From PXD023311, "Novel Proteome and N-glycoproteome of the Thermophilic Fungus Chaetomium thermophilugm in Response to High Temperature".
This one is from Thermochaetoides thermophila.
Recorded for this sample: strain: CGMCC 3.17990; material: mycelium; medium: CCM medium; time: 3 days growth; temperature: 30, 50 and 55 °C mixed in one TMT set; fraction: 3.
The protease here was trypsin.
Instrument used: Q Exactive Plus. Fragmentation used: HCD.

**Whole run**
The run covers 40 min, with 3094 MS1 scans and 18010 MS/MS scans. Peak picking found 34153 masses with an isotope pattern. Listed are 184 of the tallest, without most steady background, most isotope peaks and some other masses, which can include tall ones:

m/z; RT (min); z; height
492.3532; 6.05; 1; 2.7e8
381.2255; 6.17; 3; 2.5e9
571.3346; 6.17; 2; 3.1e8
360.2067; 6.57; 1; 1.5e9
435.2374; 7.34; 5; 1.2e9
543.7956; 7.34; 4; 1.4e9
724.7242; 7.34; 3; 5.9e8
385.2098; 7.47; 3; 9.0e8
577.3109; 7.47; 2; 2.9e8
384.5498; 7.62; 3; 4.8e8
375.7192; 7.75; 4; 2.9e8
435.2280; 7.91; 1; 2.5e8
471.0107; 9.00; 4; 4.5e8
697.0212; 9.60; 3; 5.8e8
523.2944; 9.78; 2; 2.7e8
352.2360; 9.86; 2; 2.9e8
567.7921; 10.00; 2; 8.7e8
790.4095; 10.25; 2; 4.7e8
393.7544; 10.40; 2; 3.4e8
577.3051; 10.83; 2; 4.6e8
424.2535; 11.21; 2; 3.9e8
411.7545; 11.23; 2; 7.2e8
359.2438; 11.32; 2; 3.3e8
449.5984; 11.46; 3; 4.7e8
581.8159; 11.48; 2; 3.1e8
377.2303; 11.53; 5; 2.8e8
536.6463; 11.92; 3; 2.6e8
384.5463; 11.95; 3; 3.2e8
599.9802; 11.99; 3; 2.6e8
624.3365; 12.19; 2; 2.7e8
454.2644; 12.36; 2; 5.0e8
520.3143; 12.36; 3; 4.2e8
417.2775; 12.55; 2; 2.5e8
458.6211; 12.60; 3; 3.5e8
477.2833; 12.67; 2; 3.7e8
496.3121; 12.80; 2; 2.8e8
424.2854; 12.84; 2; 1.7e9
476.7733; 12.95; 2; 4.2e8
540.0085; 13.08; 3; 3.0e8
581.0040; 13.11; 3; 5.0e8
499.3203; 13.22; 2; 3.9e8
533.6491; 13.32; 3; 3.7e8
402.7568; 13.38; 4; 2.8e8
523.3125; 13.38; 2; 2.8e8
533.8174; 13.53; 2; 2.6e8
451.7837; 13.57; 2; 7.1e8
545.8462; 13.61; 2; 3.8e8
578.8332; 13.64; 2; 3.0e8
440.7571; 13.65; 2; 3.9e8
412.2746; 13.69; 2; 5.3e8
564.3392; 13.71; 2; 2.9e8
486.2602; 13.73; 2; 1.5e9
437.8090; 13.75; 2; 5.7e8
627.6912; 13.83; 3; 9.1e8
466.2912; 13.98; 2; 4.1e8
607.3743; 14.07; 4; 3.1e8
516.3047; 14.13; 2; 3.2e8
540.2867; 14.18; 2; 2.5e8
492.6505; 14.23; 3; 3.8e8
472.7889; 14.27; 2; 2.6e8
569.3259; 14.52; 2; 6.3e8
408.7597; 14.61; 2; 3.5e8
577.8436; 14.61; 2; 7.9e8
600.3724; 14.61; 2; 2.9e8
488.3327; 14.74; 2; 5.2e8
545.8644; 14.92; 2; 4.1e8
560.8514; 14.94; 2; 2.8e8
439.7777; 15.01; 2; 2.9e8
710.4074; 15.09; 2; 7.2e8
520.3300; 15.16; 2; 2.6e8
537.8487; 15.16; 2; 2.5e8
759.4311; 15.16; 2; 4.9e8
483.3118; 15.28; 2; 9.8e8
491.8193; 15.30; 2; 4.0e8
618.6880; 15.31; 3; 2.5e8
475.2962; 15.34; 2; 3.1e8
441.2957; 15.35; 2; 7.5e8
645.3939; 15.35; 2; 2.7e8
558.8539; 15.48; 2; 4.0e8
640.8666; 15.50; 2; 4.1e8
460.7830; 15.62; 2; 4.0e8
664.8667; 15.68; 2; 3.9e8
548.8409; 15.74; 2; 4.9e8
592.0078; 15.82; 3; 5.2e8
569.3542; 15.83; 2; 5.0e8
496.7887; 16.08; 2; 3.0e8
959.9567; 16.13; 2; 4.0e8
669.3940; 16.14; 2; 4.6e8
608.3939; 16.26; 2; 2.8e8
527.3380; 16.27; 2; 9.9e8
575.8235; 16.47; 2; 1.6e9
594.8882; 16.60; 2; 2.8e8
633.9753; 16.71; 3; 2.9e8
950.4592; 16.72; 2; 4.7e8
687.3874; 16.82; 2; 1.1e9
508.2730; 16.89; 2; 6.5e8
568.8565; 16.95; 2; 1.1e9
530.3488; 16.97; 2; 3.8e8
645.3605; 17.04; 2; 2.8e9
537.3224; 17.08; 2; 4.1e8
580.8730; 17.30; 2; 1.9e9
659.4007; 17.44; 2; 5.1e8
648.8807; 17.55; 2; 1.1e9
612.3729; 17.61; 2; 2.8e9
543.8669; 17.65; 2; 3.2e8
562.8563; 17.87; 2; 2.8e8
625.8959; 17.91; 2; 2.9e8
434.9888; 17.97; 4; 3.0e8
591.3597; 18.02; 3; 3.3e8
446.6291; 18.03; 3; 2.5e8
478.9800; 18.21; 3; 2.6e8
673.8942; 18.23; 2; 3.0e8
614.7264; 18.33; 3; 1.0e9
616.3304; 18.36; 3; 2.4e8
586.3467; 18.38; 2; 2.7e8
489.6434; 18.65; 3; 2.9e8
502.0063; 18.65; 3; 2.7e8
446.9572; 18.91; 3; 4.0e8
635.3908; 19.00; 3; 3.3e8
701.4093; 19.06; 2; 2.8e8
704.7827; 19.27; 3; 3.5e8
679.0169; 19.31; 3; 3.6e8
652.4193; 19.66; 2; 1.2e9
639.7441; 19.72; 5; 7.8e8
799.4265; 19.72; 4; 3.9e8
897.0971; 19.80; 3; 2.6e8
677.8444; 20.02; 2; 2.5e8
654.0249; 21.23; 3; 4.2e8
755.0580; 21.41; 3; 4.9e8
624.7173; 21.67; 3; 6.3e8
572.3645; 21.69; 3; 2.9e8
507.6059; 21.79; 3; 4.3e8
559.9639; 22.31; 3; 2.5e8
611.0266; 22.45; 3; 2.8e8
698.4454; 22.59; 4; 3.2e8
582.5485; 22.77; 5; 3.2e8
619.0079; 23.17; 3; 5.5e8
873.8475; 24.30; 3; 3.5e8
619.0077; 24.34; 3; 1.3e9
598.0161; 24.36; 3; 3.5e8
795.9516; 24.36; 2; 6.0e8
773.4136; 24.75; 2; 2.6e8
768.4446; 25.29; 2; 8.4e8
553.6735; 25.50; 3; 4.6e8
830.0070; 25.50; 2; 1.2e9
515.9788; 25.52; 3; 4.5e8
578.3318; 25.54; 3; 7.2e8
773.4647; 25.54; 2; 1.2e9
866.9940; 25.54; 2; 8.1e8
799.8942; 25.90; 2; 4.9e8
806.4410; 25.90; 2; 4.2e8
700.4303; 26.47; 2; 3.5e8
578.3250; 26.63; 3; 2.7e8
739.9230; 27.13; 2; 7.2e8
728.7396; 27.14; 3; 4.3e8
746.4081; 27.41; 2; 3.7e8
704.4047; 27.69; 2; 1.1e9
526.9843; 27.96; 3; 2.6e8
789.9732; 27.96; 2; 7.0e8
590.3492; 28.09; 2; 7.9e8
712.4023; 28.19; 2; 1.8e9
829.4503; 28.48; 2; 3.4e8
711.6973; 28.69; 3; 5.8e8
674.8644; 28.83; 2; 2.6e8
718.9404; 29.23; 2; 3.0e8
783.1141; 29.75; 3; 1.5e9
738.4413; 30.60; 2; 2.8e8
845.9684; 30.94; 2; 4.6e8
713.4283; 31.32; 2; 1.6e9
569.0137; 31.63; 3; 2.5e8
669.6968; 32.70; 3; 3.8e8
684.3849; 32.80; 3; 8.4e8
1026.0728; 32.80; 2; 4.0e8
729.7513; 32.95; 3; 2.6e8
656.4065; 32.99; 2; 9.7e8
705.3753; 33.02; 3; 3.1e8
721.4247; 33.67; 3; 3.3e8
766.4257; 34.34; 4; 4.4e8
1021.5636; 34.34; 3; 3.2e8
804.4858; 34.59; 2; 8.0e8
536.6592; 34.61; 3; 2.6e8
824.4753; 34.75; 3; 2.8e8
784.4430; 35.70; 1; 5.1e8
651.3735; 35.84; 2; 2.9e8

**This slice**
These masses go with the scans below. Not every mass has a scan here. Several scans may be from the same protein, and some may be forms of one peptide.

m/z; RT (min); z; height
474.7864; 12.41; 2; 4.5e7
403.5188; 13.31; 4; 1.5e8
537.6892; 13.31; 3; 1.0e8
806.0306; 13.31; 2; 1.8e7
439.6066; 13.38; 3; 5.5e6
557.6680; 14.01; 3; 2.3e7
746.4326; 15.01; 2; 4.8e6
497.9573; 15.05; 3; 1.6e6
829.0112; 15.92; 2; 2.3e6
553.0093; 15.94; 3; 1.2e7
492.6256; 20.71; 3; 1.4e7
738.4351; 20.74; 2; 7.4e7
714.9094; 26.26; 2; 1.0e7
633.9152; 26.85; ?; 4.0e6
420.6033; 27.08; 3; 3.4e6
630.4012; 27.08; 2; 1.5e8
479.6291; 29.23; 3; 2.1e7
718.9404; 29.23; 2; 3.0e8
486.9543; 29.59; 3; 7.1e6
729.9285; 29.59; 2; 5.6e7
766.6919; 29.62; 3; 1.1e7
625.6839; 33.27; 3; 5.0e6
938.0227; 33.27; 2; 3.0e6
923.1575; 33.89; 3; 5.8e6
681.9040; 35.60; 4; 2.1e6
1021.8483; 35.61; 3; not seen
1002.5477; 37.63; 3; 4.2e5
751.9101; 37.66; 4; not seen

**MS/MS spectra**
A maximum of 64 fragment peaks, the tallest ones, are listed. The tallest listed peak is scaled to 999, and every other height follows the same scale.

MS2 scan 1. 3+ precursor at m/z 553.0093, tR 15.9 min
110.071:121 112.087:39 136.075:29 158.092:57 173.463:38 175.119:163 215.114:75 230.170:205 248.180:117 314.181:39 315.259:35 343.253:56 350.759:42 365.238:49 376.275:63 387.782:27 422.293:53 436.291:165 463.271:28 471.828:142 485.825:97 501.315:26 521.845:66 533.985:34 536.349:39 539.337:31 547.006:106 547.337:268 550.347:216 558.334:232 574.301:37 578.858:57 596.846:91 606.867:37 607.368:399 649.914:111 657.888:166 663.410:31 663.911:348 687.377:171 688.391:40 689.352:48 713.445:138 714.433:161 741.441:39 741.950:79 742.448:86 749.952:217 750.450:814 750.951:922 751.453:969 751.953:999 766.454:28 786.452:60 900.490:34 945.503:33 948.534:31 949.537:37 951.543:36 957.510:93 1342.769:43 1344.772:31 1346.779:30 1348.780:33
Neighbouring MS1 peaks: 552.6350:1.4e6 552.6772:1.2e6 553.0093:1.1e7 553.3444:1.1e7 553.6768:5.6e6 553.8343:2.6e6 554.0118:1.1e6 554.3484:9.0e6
Leading candidate: [+229.1629]-LK[+229.1629]GNVEGGIVGR
Reliability: 99%
Assignments: 607.368: b8^2+; 663.911: b9^2+; 547.337: prec-NH3^3+; 558.334: y6; 550.347: b6^2+; 230.170: cleaved tag; 687.377: y7; 657.888: y11^2+; 436.291: b4^2+; 175.119: y1; 713.445: b10^2+; 547.006: prec-H2O^3+; 485.825: b5^2+; 957.510: y10; 742.448: b11^2+ iso1; 741.950: b11^2+; 215.114: y2-NH3; 786.452: y8; 158.092: y1-NH3; 578.858: b7^2+; 343.253: b1; 350.759: b2^2+; 112.087: imm. R-NH3; 314.181: y3-NH3; 315.259: a1; 900.490: y9; 501.315: y5

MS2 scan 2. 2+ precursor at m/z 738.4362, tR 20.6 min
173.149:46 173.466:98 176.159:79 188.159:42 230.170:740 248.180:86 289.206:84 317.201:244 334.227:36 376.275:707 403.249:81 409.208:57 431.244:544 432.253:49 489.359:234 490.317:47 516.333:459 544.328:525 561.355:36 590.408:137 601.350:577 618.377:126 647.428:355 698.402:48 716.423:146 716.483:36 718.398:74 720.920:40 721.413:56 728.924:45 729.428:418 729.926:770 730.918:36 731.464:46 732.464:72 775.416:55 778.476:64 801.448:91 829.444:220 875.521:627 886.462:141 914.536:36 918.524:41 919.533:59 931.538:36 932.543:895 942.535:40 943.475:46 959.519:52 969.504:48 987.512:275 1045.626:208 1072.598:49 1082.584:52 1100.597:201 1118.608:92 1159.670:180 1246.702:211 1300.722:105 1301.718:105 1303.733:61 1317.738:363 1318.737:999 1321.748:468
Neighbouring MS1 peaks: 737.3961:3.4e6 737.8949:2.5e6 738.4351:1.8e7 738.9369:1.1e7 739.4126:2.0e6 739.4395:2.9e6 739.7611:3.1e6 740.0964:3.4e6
Leading candidate: [+229.1629]-SNLGPMGTIK[+229.1629]
Reliability: 99%
Assignments: 932.543: y7; 729.926: prec-NH3^2+; 230.170: cleaved tag; 376.275: y1; 875.521: y6; 601.350: b4; 431.244: b2; 544.328: b3; 516.333: a3; 729.428: prec-H2O^2+; 647.428: y4; 987.512: b8; 317.201: b1; 489.359: y2; 829.444: b6; 1045.626: y8; 1100.597: b9; 1159.670: y9; 886.462: b7; 590.408: y3; 801.448: a6; 289.206: a1; 403.249: a2; 1082.584: b9-H2O; 959.519: a8; 1072.598: a9; 969.504: b8-H2O; 698.402: b5; 914.536: y7-H2O

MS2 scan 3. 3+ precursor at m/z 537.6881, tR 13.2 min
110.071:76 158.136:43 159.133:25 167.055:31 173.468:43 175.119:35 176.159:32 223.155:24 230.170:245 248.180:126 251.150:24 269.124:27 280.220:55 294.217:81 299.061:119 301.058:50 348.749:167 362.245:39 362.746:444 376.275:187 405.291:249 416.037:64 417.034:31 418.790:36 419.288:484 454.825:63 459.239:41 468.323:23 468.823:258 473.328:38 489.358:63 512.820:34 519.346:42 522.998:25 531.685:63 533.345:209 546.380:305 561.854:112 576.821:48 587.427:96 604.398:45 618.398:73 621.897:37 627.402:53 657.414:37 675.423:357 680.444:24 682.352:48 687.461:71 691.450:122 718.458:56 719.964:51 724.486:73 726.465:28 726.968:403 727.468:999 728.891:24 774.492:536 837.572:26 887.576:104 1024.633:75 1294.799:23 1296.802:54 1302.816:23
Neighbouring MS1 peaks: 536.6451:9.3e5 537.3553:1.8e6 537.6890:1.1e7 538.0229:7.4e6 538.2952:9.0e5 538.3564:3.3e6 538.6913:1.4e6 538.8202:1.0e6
Leading candidate: [+229.1629]-K[+229.1629]HIVEGLK[+229.1629]
Reliability: 99%
Assignments: 774.492: y5; 419.288: b3^2+; 362.746: b2^2+; 675.423: y4; 546.380: y3; 468.823: b4^2+; 230.170: cleaved tag; 533.345: b5^2+; 376.275: y1; 561.854: b6^2+; 887.576: y6; 587.427: b1; 294.217: b1^2+; 110.071: imm. H; 1024.633: y7; 724.486: b2; 618.398: b7^2+; 489.358: y2; 531.685: prec-H2O^3+; 657.414: y4-H2O; 512.820: y7^2+; 837.572: b3; 223.155: int HI-CO; 251.150: int HI

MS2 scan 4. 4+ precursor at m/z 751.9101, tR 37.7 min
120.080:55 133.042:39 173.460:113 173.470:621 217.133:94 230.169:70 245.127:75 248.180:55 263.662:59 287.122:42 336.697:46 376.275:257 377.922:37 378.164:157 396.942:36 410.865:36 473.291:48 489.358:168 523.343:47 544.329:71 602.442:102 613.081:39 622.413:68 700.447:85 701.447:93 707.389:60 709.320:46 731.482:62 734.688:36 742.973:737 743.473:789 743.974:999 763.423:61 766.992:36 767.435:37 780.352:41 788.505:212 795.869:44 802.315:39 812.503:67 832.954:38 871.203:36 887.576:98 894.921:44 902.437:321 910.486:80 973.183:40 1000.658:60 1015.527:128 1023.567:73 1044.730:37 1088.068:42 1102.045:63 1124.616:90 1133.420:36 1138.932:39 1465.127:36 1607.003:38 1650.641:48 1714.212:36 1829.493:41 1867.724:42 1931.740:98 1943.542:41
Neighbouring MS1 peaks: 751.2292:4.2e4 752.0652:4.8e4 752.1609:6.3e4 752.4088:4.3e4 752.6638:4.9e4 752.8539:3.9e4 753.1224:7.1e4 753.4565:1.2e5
Leading candidate: [+229.1629]-AATAQDDIC[+57.0215]GDGTTSVVLLVGELLK[+229.1629]
Reliability: 90%
Assignments: 902.437: b7; 376.275: y1; 788.505: y5; 489.358: y2; 1015.527: b8; 602.442: y3; 887.576: y6; 544.329: b4; 230.169: cleaved tag; 731.482: y4; 1000.658: y7; 473.291: b3; 133.042: imm. C(cam)

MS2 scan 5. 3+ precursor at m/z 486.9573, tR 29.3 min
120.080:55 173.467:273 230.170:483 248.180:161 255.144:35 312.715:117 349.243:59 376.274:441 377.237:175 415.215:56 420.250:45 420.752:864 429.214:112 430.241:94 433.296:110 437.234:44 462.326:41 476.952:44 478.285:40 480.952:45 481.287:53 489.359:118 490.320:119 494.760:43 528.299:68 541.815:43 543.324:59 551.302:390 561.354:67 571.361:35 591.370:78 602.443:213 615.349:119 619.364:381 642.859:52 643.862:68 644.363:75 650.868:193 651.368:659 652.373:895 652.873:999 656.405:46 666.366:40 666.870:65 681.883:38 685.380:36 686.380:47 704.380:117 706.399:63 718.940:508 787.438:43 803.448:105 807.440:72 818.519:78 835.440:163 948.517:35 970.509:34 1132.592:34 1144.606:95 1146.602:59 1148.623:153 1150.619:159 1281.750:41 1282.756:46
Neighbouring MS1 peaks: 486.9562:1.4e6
Leading candidate: [+229.1629]-FLESELIK[+229.1629], carrying a sodium ion in place of a proton (+21.982 Da) at an undetermined site
Reliability: 90%
Assignments: 420.752: y5^2+; 230.170: cleaved tag; 376.274: y1; 619.364: b3; 602.443: y3; 377.237: b1; 490.320: b2; 489.359: y2; 591.370: a3; 706.399: b4; 349.243: a1; 120.080: imm. F; 481.287: prec-H2O^3+ iso1; 480.952: prec-H2O^3+; 541.815: y7^2+; 462.326: a2; 970.509: b6

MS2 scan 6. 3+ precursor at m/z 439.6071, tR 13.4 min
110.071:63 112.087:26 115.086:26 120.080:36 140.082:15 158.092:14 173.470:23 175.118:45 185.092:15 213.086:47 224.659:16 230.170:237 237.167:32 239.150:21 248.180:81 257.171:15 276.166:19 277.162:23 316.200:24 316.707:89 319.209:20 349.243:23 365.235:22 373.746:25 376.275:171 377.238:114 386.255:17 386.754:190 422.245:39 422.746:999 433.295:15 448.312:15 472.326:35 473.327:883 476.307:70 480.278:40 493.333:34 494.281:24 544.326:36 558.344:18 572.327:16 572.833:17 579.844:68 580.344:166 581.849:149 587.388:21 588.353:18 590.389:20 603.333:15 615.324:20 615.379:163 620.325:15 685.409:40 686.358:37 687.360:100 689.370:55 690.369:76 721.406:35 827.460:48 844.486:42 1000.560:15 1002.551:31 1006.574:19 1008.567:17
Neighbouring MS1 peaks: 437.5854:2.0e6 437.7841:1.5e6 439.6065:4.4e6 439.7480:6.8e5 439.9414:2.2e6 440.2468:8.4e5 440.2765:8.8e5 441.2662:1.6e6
Leading candidate: [+229.1629]-FVRPDPK[+229.1629]
Reliability: 99%
Assignments: 422.746: b5^2+; 473.327: y2; 230.170: cleaved tag; 376.275: y1; 615.379: b3-NH3; 377.238: b1; 316.707: b3^2+; 476.307: b2; 827.460: b5-NH3; 213.086: int PD; 844.486: b5; 685.409: y4; 120.080: imm. F; 237.167: y2^2+; 112.087: imm. R-NH3; 349.243: a1; 365.235: b4^2+; 588.353: y3; 185.092: int PD-CO; 448.312: a2

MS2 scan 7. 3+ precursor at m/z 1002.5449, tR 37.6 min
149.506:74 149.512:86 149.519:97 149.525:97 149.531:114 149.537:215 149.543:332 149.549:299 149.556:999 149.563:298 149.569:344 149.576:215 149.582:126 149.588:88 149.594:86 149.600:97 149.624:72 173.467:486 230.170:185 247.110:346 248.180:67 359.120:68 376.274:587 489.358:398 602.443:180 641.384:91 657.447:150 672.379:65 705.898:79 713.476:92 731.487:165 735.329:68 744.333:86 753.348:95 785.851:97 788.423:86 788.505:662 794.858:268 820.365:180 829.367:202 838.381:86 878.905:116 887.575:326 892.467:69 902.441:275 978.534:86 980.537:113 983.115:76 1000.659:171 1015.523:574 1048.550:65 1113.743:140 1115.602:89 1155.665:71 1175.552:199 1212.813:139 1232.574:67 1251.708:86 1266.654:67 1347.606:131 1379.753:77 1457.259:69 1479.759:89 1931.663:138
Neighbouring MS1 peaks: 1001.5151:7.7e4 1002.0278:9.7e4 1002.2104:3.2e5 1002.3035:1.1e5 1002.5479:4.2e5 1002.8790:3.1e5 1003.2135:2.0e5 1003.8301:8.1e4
Leading candidate: [+229.1629]-AATAQDDIC[+57.0215]GDGTTSVVLLVGELLK[+229.1629] as its M+1 isotope
Reliability: 99%
Assignments: 788.505: y5; 376.274: y1; 1015.523: b8; 489.358: y2; 887.575: y6; 902.441: b7; 1175.552: b9; 230.170: cleaved tag; 602.443: y3; 1000.659: y7; 731.487: y4; 1113.743: y8; 1212.813: y9; 1347.606: b11; 713.476: y4-H2O; 359.120: int QDD; 1232.574: b10

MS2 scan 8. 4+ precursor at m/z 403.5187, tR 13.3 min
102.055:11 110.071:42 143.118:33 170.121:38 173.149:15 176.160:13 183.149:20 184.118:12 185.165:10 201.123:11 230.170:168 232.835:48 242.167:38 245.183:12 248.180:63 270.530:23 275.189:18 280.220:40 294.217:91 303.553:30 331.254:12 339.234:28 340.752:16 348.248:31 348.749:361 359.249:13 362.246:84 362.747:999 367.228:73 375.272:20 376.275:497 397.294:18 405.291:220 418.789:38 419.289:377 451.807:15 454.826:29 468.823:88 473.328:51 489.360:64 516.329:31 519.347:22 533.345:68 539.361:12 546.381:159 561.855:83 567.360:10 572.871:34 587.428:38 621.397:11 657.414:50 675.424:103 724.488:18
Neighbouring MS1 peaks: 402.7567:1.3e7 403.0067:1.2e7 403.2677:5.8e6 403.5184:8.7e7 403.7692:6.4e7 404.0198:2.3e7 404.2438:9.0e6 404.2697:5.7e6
Same neutral mass as scan 3, at another charge and at about the same time. Shared peaks include scan 3's b3^2+, b4^2+, b5^2+, b6^2+, y1, y2, y3 and y4.
Leading candidate: [+229.1629]-K[+229.1629]HIVEGLK[+229.1629]
Reliability: 99%
Assignments: 362.747: b2^2+; 376.275: y1; 419.289: b3^2+; 230.170: cleaved tag; 546.381: y3; 675.424: y4; 294.217: b1^2+; 468.823: b4^2+; 561.855: b6^2+; 533.345: b5^2+; 489.360: y2; 657.414: y4-H2O; 110.071: imm. H; 242.167: b2^3+; 587.428: b1; 724.488: b2; 359.249: y1-NH3; 245.183: y2^2+; 102.055: imm. E

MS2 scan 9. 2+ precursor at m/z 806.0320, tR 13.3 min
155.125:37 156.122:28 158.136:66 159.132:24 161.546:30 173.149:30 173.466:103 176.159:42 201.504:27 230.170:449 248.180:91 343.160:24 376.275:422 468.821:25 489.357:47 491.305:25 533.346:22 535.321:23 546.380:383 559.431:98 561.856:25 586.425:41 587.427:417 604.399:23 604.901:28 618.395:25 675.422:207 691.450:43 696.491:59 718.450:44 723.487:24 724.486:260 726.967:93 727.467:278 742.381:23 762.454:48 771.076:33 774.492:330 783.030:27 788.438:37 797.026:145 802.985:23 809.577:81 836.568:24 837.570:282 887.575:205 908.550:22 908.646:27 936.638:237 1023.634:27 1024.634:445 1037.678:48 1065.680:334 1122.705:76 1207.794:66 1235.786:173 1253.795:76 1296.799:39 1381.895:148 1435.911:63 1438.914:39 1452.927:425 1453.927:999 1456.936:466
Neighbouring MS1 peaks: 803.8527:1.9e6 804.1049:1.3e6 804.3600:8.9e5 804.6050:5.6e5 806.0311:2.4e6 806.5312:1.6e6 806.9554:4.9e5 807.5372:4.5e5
The same neutral mass as scan 8, at another charge and at about the same time. The peaks in common include scan 8's b2, b4^2+, b5^2+, b6^2+, y1, y2, y3 and y4.
Leading candidate: [+229.1629]-K[+229.1629]HIVEGLK[+229.1629]
Reliability: 99%
Assignments: 230.170: cleaved tag; 1024.634: y7; 376.275: y1; 587.427: b1; 546.380: y3; 1065.680: b5; 774.492: y5; 837.570: b3; 724.486: b2; 936.638: b4; 675.422: y4; 887.575: y6; 1235.786: b7; 797.026: prec-H2O^2+; 559.431: a1; 809.577: a3; 1122.705: b6; 1207.794: a7; 696.491: a2; 489.357: y2; 908.646: a4; 618.395: b7^2+; 561.856: b6^2+; 468.821: b4^2+; 533.346: b5^2+

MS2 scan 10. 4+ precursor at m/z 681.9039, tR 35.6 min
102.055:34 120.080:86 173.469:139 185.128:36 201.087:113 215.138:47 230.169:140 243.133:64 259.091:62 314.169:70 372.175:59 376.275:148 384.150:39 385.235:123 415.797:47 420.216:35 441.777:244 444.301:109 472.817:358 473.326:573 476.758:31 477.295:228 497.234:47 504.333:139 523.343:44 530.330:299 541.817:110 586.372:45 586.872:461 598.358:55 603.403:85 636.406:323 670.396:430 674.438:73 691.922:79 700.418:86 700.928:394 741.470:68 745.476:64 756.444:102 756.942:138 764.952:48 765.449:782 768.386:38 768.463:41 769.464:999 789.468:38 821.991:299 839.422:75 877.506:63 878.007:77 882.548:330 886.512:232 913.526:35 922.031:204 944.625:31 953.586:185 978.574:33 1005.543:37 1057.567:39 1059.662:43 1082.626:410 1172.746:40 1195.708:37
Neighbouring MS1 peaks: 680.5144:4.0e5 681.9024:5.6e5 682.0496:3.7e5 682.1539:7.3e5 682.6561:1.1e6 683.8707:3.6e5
Leading candidate: [+229.1629]-LTPEVLAEIEEVLDNK[+229.1629]PK[+229.1629]
Reliability: 99%
Assignments: 769.464: b5; 765.449: y9^2+; 473.326: y2; 586.872: y6^2+; 670.396: b4; 1082.626: b8; 700.928: y8^2+; 472.817: y4^2+; 882.548: b6; 636.406: y7^2+; 821.991: y10^2+; 530.330: y5^2+; 886.512: y11^2+; 922.031: y12^2+; 953.586: b7; 376.275: y1; 230.169: cleaved tag; 756.942: y9-NH3^2+; 201.087: int AE; 444.301: b2; 756.444: y9-H2O^2+; 700.418: int LDNK[+229.1629]; 691.922: y8-H2O^2+; 878.007: y11-NH3^2+; 314.169: int LAE; 741.470: a5; 243.133: int EI; 877.506: y11-H2O^2+; 259.091: int EE; 372.175: int EIE; 215.138: int EI-CO; 415.797: y3^2+; 523.343: b3-H2O; 1059.662: y5; 1172.746: y6; 1195.708: b9; 185.128: int LA; 913.526: y12-NH3^2+; 102.055: imm. E; 978.574: y13^2+; 944.625: y4

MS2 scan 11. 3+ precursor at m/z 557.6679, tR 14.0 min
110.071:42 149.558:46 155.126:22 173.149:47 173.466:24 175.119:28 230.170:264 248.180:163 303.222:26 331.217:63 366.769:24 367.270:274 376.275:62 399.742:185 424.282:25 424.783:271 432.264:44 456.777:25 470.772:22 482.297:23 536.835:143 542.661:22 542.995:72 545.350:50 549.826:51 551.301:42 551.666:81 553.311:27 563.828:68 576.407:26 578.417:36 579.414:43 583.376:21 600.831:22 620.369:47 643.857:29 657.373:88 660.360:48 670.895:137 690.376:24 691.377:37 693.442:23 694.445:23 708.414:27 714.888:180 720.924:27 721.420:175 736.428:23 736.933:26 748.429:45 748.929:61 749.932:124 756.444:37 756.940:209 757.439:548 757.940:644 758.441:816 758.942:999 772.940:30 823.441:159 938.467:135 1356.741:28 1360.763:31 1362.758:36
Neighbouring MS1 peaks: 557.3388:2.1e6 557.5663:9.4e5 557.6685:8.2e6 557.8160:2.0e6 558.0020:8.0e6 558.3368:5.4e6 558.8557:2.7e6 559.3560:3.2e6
Leading candidate: [+229.1629]-TTIYDDK[+229.1629]K[+229.1629]
Reliability: 99%
Assignments: 367.270: y2^2+; 424.783: y3^2+; 230.170: cleaved tag; 823.441: b5; 670.895: y7^2+; 938.467: b6; 551.666: prec-H2O^3+; 563.828: y5^2+; 331.217: b1; 376.275: y1; 545.350: b3; 620.369: y6^2+; 432.264: b2; 708.414: b4; 303.222: a1; 482.297: y4^2+

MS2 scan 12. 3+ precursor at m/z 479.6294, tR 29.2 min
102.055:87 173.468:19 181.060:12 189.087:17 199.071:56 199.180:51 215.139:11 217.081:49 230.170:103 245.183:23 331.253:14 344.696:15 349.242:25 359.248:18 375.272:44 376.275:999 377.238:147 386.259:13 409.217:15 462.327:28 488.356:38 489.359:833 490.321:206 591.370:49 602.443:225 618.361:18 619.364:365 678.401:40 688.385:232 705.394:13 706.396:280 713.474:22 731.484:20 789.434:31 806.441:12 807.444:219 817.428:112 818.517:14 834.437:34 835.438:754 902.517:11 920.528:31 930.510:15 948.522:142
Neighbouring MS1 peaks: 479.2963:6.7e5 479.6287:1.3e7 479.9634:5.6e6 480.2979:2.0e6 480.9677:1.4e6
Relative to scan 5, the neutral mass is about 21.98 Da lighter. Shared peaks include that scan's b1, b2, b3, b4, y1, y2 and y3. Shifted by that mass: scan 5's b6 to 948.522.
Leading candidate: [+229.1629]-FLESELIK[+229.1629]
Reliability: 99%
Assignments: 376.275: y1; 489.359: y2; 835.438: b5; 619.364: b3; 706.396: b4; 688.385: b4-H2O; 602.443: y3; 807.444: a5; 490.321: b2; 377.238: b1; 948.522: b6; 817.428: b5-H2O; 230.170: cleaved tag; 102.055: imm. E; 199.071: int ES-H2O; 591.370: a3; 217.081: int ES; 678.401: a4; 920.528: a6; 462.327: a2; 349.242: a1; 245.183: y2^2+; 713.474: y4-H2O; 731.484: y4; 359.248: y1-NH3; 189.087: int ES-CO; 930.510: b6-H2O; 818.517: y5

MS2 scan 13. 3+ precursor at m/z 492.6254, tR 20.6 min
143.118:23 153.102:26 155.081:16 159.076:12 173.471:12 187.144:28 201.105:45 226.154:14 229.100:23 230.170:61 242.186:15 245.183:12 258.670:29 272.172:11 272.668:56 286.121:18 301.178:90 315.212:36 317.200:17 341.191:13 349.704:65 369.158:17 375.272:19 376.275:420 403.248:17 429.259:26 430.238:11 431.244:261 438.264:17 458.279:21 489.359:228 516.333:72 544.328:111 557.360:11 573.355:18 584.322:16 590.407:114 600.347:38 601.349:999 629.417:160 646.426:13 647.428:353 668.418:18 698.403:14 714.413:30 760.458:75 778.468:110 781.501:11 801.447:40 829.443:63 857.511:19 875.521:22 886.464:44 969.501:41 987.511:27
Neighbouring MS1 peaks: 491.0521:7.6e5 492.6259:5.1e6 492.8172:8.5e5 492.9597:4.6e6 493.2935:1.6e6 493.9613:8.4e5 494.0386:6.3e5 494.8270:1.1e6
The same neutral mass as scan 2, in a different charge state and at about the same time. The peaks in common include that scan's b6, b7, b8, y1, y2, y3, y4 and y6.
Leading candidate: [+229.1629]-SNLGPMGTIK[+229.1629]
Reliability: 99%
Assignments: 601.349: b4; 376.275: y1; 647.428: y4; 431.244: b2; 489.359: y2; 629.417: y4-H2O; 590.407: y3; 544.328: b3; 778.468: y5; 760.458: y5-H2O; 516.333: a3; 829.443: b6; 230.170: cleaved tag; 201.105: int PM-CO; 886.464: b7; 969.501: b8-H2O; 801.447: a6; 315.212: y4-H2O^2+; 987.511: b8; 429.259: y6-H2O^2+; 229.100: int PM; 875.521: y6; 857.511: y6-H2O; 573.355: a4; 286.121: int GPM; 317.200: b1; 438.264: y6^2+; 403.248: a2; 155.081: int GP; 584.322: b4-NH3; 698.403: b5; 245.183: y2^2+; 159.076: int GT

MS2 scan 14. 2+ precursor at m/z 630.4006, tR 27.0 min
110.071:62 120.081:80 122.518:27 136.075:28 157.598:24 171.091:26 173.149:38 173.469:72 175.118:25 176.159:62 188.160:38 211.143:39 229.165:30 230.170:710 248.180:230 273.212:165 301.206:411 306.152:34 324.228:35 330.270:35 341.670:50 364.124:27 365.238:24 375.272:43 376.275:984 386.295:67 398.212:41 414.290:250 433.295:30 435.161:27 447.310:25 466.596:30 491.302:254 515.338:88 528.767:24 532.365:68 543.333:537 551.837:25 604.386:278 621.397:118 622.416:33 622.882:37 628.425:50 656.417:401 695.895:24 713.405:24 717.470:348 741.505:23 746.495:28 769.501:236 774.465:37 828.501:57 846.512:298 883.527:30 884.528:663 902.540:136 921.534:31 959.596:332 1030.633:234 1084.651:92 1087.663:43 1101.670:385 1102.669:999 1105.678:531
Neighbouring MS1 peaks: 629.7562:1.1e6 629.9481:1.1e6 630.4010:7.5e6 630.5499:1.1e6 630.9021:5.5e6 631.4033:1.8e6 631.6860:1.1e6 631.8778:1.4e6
Leading candidate: [+229.1629]-ALELLDK[+229.1629]
Reliability: 99%
Assignments: 376.275: y1; 230.170: cleaved tag; 884.528: b6; 543.333: b3; 301.206: b1; 656.417: b4; 717.470: y4; 959.596: y6; 846.512: y5; 604.386: y3; 491.302: y2; 414.290: b2; 769.501: b5; 273.212: a1; 621.397: prec-H2O^2+; 515.338: a3; 386.295: a2; 828.501: y5-H2O; 628.425: a4; 741.505: a5

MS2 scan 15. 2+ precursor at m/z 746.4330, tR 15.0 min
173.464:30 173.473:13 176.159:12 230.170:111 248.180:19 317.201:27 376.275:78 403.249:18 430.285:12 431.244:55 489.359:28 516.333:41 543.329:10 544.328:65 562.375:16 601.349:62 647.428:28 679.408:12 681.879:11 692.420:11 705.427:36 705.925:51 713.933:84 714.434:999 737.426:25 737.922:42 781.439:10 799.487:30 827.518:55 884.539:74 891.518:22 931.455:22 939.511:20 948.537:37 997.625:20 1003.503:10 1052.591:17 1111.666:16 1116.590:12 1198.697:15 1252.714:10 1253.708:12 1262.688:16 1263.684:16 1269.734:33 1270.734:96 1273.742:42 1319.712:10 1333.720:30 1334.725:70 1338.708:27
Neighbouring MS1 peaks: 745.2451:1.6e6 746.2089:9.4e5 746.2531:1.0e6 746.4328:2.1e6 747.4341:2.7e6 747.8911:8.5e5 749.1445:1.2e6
Against scan 2, the neutral mass is about 15.99 Da heavier. Recurring here: that scan's b1, b2, b3, b4, y1, y2 and y4. Moved by the same mass: that scan's b8 to 1003.503, b9 to 1116.590, y6 to 891.518, y7 to 948.537.
Leading candidate: [+229.1629]-SNLGPM[+15.9949]GTIK[+229.1629]
Reliability: 99%
Assignments: 714.434: prec-CH4SO^2+; 230.170: cleaved tag; 376.275: y1; 884.539: y7-CH4SO; 544.328: b3; 601.349: b4; 827.518: y6-CH4SO; 431.244: b2; 737.922: prec-NH3^2+; 516.333: a3; 948.537: y7; 647.428: y4; 489.359: y2; 317.201: b1; 737.426: prec-H2O^2+; 891.518: y6; 939.511: b8-CH4SO; 997.625: y8-CH4SO; 403.249: a2; 1052.591: b9-CH4SO; 1111.666: y9-CH4SO; 1116.590: b9; 781.439: b6-CH4SO; 1003.503: b8

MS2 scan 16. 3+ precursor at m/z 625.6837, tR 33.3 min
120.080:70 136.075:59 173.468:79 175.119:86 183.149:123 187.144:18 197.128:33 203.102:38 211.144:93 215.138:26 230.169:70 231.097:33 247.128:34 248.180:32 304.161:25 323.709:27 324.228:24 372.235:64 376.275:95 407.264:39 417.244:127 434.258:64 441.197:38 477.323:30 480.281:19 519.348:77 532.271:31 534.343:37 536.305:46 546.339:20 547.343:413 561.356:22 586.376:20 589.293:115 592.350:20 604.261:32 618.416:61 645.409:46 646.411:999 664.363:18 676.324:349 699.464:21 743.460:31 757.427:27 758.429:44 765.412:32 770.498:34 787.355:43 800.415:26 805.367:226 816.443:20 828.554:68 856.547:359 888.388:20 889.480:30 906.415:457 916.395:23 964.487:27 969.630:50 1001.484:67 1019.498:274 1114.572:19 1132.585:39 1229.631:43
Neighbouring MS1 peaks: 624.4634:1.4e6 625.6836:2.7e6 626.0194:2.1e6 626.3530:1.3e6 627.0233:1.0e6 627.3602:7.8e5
Leading candidate: [+229.1629]-FGIVPILTESGDIER
Reliability: 99%
Assignments: 646.411: b4; 906.415: y8; 547.343: b3; 856.547: b6; 676.324: y6; 1019.498: y9; 805.367: y7; 417.244: y3; 183.149: int PI-CO; 589.293: y5; 211.144: int PI; 175.119: y1; 519.348: a3; 230.169: cleaved tag; 120.080: imm. F; 828.554: a6; 1001.484: y9-H2O; 434.258: b2; 618.416: a4; 969.630: b7; 1229.631: y11; 787.355: y7-H2O; 1132.585: y10; 203.102: int TE-CO; 231.097: int TE; 197.128: int VP; 532.271: y4; 743.460: b5; 215.138: int LT; 304.161: y2; 324.228: int PIL; 1114.572: y10-H2O; 187.144: int LT-CO
Looks chimeric with: [+229.1629]-TALALAISQELGTK[+229.1629] (3+, m/z 625.38): 376.275: y1; 477.323: y2; 534.343: y3; 586.376: b4; 699.464: b5; 770.498: b6

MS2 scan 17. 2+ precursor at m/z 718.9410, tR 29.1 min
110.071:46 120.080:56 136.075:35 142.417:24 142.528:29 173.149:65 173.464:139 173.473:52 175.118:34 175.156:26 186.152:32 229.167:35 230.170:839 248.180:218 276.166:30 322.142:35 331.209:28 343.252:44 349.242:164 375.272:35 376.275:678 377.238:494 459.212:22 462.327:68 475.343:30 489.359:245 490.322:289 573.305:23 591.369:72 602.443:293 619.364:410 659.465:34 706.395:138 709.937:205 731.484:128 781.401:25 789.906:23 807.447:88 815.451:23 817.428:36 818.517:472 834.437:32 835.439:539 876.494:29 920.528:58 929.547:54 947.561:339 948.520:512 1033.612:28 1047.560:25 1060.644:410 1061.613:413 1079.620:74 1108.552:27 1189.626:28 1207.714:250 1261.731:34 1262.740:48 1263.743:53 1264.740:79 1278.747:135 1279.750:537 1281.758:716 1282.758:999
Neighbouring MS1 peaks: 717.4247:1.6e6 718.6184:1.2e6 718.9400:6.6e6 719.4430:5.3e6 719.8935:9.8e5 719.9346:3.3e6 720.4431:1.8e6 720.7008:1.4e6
Same neutral mass as scan 12, at another charge and at about the same time. Shared peaks include that scan's b4, b5, b6, y1, y2, y3, y4 and y5.
Leading candidate: [+229.1629]-FLESELIK[+229.1629]
Reliability: 99%
Assignments: 230.170: cleaved tag; 376.275: y1; 835.439: b5; 948.520: b6; 377.238: b1; 818.517: y5; 1061.613: b7; 619.364: b3; 1060.644: y7; 947.561: y6; 602.443: y3; 490.322: b2; 489.359: y2; 709.937: prec-H2O^2+; 349.242: a1; 706.395: b4; 731.484: y4; 807.447: a5; 591.369: a3; 462.327: a2; 920.528: a6; 120.080: imm. F; 929.547: y6-H2O; 817.428: b5-H2O; 1033.612: a7

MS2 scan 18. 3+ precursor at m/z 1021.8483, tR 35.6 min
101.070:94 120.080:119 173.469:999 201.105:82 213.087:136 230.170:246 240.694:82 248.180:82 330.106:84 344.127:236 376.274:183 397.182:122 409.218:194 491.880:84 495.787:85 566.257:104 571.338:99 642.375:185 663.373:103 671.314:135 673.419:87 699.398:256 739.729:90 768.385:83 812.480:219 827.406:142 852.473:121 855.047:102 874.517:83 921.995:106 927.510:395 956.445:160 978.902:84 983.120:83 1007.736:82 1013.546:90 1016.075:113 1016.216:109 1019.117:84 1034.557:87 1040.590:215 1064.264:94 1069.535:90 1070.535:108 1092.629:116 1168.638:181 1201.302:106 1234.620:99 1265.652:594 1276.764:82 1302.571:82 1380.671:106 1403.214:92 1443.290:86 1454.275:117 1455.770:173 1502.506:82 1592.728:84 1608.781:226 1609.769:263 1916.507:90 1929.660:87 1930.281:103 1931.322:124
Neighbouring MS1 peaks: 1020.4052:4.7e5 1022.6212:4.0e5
Leading candidate: [+229.1629]-AGNVAGIDLQTGQ[+0.9840]PMDPVLEGVFDSFR
Reliability: 65%
Other contenders: [+229.1629]-AGNVAGIDLQTGQPMDPVLEGVFDSFR as its M+1 isotope (20%)
Assignments for the leading candidate: 1265.652: y11; 927.510: b8; 699.398: b6; 230.170: cleaved tag; 344.127: int PMD; 1608.781: y14; 812.480: b7; 1040.590: b9; 409.218: y3; 642.375: b5; 1168.638: b10; 1455.770: b13; 956.445: y8; 827.406: y7; 671.314: y5; 120.080: imm. F; 1070.535: y9 iso1; 1380.671: y12; 571.338: b4; 101.070: imm. Q; 1069.535: y9

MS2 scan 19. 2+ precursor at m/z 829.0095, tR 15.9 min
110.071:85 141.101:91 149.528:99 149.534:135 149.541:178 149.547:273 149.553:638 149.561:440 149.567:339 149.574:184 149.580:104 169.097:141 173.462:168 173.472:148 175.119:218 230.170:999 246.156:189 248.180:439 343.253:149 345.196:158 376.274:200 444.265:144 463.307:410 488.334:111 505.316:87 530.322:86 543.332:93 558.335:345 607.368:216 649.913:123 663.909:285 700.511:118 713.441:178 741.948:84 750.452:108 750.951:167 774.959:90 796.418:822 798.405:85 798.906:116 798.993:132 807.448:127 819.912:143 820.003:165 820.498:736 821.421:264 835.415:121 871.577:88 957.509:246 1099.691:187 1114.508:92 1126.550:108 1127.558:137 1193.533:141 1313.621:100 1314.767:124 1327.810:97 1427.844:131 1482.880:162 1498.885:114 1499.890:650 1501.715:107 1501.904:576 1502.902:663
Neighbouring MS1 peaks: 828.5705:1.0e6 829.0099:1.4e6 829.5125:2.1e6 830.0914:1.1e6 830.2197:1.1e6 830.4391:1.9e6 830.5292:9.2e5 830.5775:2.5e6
The same neutral mass as scan 1, in a different charge state and at about the same time. Shared peaks include that scan's b1, b8^2+, b9^2+, b10^2+, b11^2+, y1, y6 and y10.
Leading candidate: [+229.1629]-LK[+229.1629]GNVEGGIVGR
Reliability: 99%
Assignments: 230.170: cleaved tag; 820.498: prec-NH3^2+; 558.335: y6; 663.909: b9^2+; 957.509: y10; 175.119: y1; 607.368: b8^2+; 1099.691: b6; 713.441: b10^2+; 820.003: prec-H2O^2+; 343.253: b1; 1314.767: y11; 700.511: b2; 871.577: b4; 741.948: b11^2+

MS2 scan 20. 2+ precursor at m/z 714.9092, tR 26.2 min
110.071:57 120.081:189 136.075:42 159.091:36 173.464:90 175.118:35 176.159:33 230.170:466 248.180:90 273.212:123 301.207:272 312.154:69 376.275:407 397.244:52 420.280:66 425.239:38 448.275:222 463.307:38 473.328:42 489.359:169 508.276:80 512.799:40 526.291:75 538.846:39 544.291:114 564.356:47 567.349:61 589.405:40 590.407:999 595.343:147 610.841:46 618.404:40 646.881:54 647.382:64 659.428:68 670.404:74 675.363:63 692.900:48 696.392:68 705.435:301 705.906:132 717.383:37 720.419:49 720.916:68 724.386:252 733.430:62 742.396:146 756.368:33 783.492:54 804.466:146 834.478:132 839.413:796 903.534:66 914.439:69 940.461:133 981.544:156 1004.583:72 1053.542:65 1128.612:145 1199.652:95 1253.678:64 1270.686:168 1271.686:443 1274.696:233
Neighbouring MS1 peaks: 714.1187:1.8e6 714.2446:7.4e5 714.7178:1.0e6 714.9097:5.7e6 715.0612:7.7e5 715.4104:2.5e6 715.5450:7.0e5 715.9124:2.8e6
Leading candidate: [+229.1629]-AFFEN[+0.9840]TIK[+229.1629]
Reliability: 99%
Assignments: 590.407: y3; 839.413: b5; 230.170: cleaved tag; 376.275: y1; 705.435: y4; 301.207: b1; 724.386: b4; 448.275: b2; 120.081: imm. F; 489.359: y2; 981.544: y6; 595.343: b3; 1128.612: y7; 940.461: b6; 705.906: prec-H2O^2+; 834.478: y5; 273.212: a1; 696.392: a4; 420.280: a2; 1053.542: b7; 567.349: a3

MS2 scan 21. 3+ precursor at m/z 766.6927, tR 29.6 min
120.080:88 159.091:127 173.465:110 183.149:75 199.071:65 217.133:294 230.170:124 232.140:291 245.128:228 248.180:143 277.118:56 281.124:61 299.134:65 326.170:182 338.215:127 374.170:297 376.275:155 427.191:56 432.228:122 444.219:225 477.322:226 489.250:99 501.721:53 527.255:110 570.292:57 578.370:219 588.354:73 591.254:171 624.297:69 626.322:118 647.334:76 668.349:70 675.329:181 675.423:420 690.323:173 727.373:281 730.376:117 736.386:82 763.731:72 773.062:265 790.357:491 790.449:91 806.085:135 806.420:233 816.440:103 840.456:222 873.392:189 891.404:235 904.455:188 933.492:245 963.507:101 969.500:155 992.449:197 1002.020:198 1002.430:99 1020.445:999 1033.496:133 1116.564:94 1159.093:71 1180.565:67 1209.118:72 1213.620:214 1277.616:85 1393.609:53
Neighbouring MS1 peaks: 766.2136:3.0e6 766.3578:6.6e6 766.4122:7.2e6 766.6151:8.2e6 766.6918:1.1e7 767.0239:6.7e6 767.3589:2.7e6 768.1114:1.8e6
Leading candidate: [+229.1629]-SDGWDTEPFELTVM[+15.9949]PDGR as its M+1 isotope
Reliability: 99%
Assignments: 1020.445: b7; 790.357: b5; 374.170: int EPF; 232.140: y2; 727.373: y7-CH4SO; 891.404: b6; 444.219: y4; 840.456: y8-CH4SO; 1213.620: y11-CH4SO; 992.449: a7; 873.392: b6-H2O; 904.455: y8; 675.329: b4; 690.323: y6; 591.254: y5; 969.500: y9-CH4SO; 1033.496: y9; 159.091: imm. W; 230.170: cleaved tag; 432.228: b2; 626.322: y6-CH4SO; 527.255: y5-CH4SO; 1002.430: b7-H2O; 489.250: b3; 1116.564: y10-CH4SO; 120.080: imm. F; 1277.616: y11; 647.334: a4; 1180.565: y10; 427.191: y4-NH3; 1393.609: b10

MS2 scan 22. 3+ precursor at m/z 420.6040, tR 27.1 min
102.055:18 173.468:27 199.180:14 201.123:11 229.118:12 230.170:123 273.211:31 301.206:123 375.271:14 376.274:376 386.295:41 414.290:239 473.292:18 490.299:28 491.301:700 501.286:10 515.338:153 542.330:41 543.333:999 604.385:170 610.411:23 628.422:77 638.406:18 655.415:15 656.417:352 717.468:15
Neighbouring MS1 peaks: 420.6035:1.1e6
The same neutral mass as scan 14, in a different charge state and at about the same time. The peaks in common include scan 14's b1, b2, b3, b4, y1, y2, y3 and y4.
Leading candidate: [+229.1629]-ALELLDK[+229.1629]
Reliability: 99%
Assignments: 543.333: b3; 491.301: y2; 376.274: y1; 656.417: b4; 414.290: b2; 604.385: y3; 515.338: a3; 301.206: b1; 230.170: cleaved tag; 628.422: a4; 386.295: a2; 273.211: a1; 102.055: imm. E; 638.406: b4-H2O; 473.292: y2-H2O; 717.468: y4; 229.118: int LD; 201.123: int LD-CO

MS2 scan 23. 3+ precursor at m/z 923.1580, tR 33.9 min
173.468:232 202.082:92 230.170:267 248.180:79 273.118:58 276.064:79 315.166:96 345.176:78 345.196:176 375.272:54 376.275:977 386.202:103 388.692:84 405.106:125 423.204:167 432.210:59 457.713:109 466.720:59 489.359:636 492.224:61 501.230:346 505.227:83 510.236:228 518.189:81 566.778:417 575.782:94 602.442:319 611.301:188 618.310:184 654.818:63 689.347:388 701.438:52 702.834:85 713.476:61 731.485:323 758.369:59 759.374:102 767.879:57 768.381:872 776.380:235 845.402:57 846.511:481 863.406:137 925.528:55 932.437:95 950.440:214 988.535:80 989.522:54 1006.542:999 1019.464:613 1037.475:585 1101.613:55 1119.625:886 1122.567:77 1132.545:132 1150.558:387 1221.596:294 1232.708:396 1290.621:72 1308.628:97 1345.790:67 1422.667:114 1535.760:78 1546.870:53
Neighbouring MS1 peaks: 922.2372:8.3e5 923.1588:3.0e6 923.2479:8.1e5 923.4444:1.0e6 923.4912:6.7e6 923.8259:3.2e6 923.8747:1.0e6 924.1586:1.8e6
Leading candidate: [+229.1629]-N[+0.9840]C[+57.0215]IASSSSIASNLLLC[+57.0215]DELLK[+229.1629]
Reliability: 99%
Assignments: 1006.542: y6; 376.275: y1; 1119.625: y7; 489.359: y2; 1019.464: b8-H2O; 1037.475: b8; 846.511: y5; 1232.708: y8; 689.347: b4; 1150.558: b9; 731.485: y4; 602.442: y3; 1221.596: b10; 230.170: cleaved tag; 776.380: b5; 950.440: b7; 618.310: b3; 345.196: b1; 863.406: b6; 1132.545: b9-H2O; 405.106: int C[+57.0215]DE; 1422.667: b12; 386.202: int IASN; 1308.628: b11; 315.166: int SNL; 932.437: b7-H2O; 202.082: int SN; 505.227: b2; 518.189: int LC[+57.0215]DE; 988.535: y6-H2O; 276.064: int C[+57.0215]D; 1535.760: b13; 1122.567: a9; 1290.621: b11-H2O; 1345.790: y9; 713.476: y4-H2O; 758.369: b5-H2O; 273.118: int ASN; 845.402: b6-H2O; 1101.613: y7-H2O; 989.522: y6-NH3; 1546.870: y11

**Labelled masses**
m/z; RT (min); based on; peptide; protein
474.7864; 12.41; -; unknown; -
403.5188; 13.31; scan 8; [+229.1629]-K[+229.1629]HIVEGLK[+229.1629]; NADP-dependent oxidoreductase domain-containing protein (G0SI00)
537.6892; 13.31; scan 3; [+229.1629]-K[+229.1629]HIVEGLK[+229.1629]; NADP-dependent oxidoreductase domain-containing protein (G0SI00)
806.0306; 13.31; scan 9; [+229.1629]-K[+229.1629]HIVEGLK[+229.1629]; NADP-dependent oxidoreductase domain-containing protein (G0SI00)
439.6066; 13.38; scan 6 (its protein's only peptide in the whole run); [+229.1629]-FVRPDPK[+229.1629]; Uncharacterized protein (G0SBM1) (rests on one peptide)
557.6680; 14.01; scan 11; [+229.1629]-TTIYDDK[+229.1629]K[+229.1629]; Glutamate carboxypeptidase-like protein (G0S9Y6)
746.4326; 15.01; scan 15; [+229.1629]-SNLGPM[+15.9949]GTIK[+229.1629]; T-complex protein 1 subunit zeta (G0S2Z9)
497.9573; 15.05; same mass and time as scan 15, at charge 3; [+229.1629]-SNLGPM[+15.9949]GTIK[+229.1629]; T-complex protein 1 subunit zeta (G0S2Z9)
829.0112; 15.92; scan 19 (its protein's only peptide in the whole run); [+229.1629]-LK[+229.1629]GNVEGGIVGR; Ubiquinone biosynthesis protein (G0SB15) (rests on one peptide)
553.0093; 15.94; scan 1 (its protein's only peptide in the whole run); [+229.1629]-LK[+229.1629]GNVEGGIVGR; Ubiquinone biosynthesis protein (G0SB15) (rests on one peptide)
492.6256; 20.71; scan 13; [+229.1629]-SNLGPMGTIK[+229.1629]; T-complex protein 1 subunit zeta (G0S2Z9)
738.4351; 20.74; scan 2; [+229.1629]-SNLGPMGTIK[+229.1629]; T-complex protein 1 subunit zeta (G0S2Z9)
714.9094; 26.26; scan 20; [+229.1629]-AFFEN[+0.9840]TIK[+229.1629]; NADP-dependent oxidoreductase domain-containing protein (G0SI00)
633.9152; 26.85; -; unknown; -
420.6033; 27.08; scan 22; [+229.1629]-ALELLDK[+229.1629]; NADP-dependent oxidoreductase domain-containing protein (G0SI00)
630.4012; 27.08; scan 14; [+229.1629]-ALELLDK[+229.1629]; NADP-dependent oxidoreductase domain-containing protein (G0SI00)
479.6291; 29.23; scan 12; [+229.1629]-FLESELIK[+229.1629]; Glutamate carboxypeptidase-like protein (G0S9Y6)
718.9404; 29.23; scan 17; [+229.1629]-FLESELIK[+229.1629]; Glutamate carboxypeptidase-like protein (G0S9Y6)
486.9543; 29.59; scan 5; [+229.1629]-FLESELIK[+229.1629] with a sodium ion in place of a proton (+21.982 Da) (unlocalised); Glutamate carboxypeptidase-like protein (G0S9Y6)
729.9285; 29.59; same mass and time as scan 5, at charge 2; [+229.1629]-FLESELIK[+229.1629] + a sodium ion in place of a proton (+21.982 Da) (site open); Glutamate carboxypeptidase-like protein (G0S9Y6)
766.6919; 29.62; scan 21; [+229.1629]-SDGWDTEPFELTVM[+15.9949]PDGR as its M+1 isotope; Glutamate carboxypeptidase-like protein (G0S9Y6)
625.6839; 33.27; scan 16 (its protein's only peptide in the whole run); [+229.1629]-FGIVPILTESGDIER; DUF1237 domain-containing protein (G0S9U4) (rests on one peptide)
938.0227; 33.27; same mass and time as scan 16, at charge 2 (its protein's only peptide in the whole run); [+229.1629]-FGIVPILTESGDIER; DUF1237 domain-containing protein (G0S9U4) (rests on one peptide)
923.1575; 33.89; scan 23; [+229.1629]-N[+0.9840]C[+57.0215]IASSSSIASNLLLC[+57.0215]DELLK[+229.1629]; T-complex protein 1 subunit zeta (G0S2Z9)
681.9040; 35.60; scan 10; [+229.1629]-LTPEVLAEIEEVLDNK[+229.1629]PK[+229.1629]; NADP-dependent oxidoreductase domain-containing protein (G0SI00)
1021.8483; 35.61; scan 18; [+229.1629]-AGNVAGIDLQTGQ[+0.9840]PMDPVLEGVFDSFR (uncertain); T-complex protein 1 subunit zeta (G0S2Z9)
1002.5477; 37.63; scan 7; [+229.1629]-AATAQDDIC[+57.0215]GDGTTSVVLLVGELLK[+229.1629] as its M+1 isotope; T-complex protein 1 subunit zeta (G0S2Z9)
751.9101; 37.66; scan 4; [+229.1629]-AATAQDDIC[+57.0215]GDGTTSVVLLVGELLK[+229.1629]; T-complex protein 1 subunit zeta (G0S2Z9)

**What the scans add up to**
- Scans 2, 4, 7, 13, 15, 18 and 23: 4 peptides of T-complex protein 1 subunit zeta (CTHT_0019120, G0S2Z9, Chaetomium thermophilum). These scans cover residues 36-45, 80-104, 475-501 and 505-525 of its 546 residues.
- Scans 3, 8, 9, 10, 14, 20 and 22: 4 peptides of NADP-dependent oxidoreductase domain-containing protein (CTHT_0073980, G0SI00, Chaetomium thermophilum). These scans cover residues 115-122, 252-259 and 320-344 of its 353 residues.
- Scans 5, 11, 12, 17 and 21: 3 peptides of Glutamate carboxypeptidase-like protein (CTHT_0040340, G0S9Y6, Chaetomium thermophilum). These scans cover residues 133-140, 191-208 and 379-386 of its 560 residues.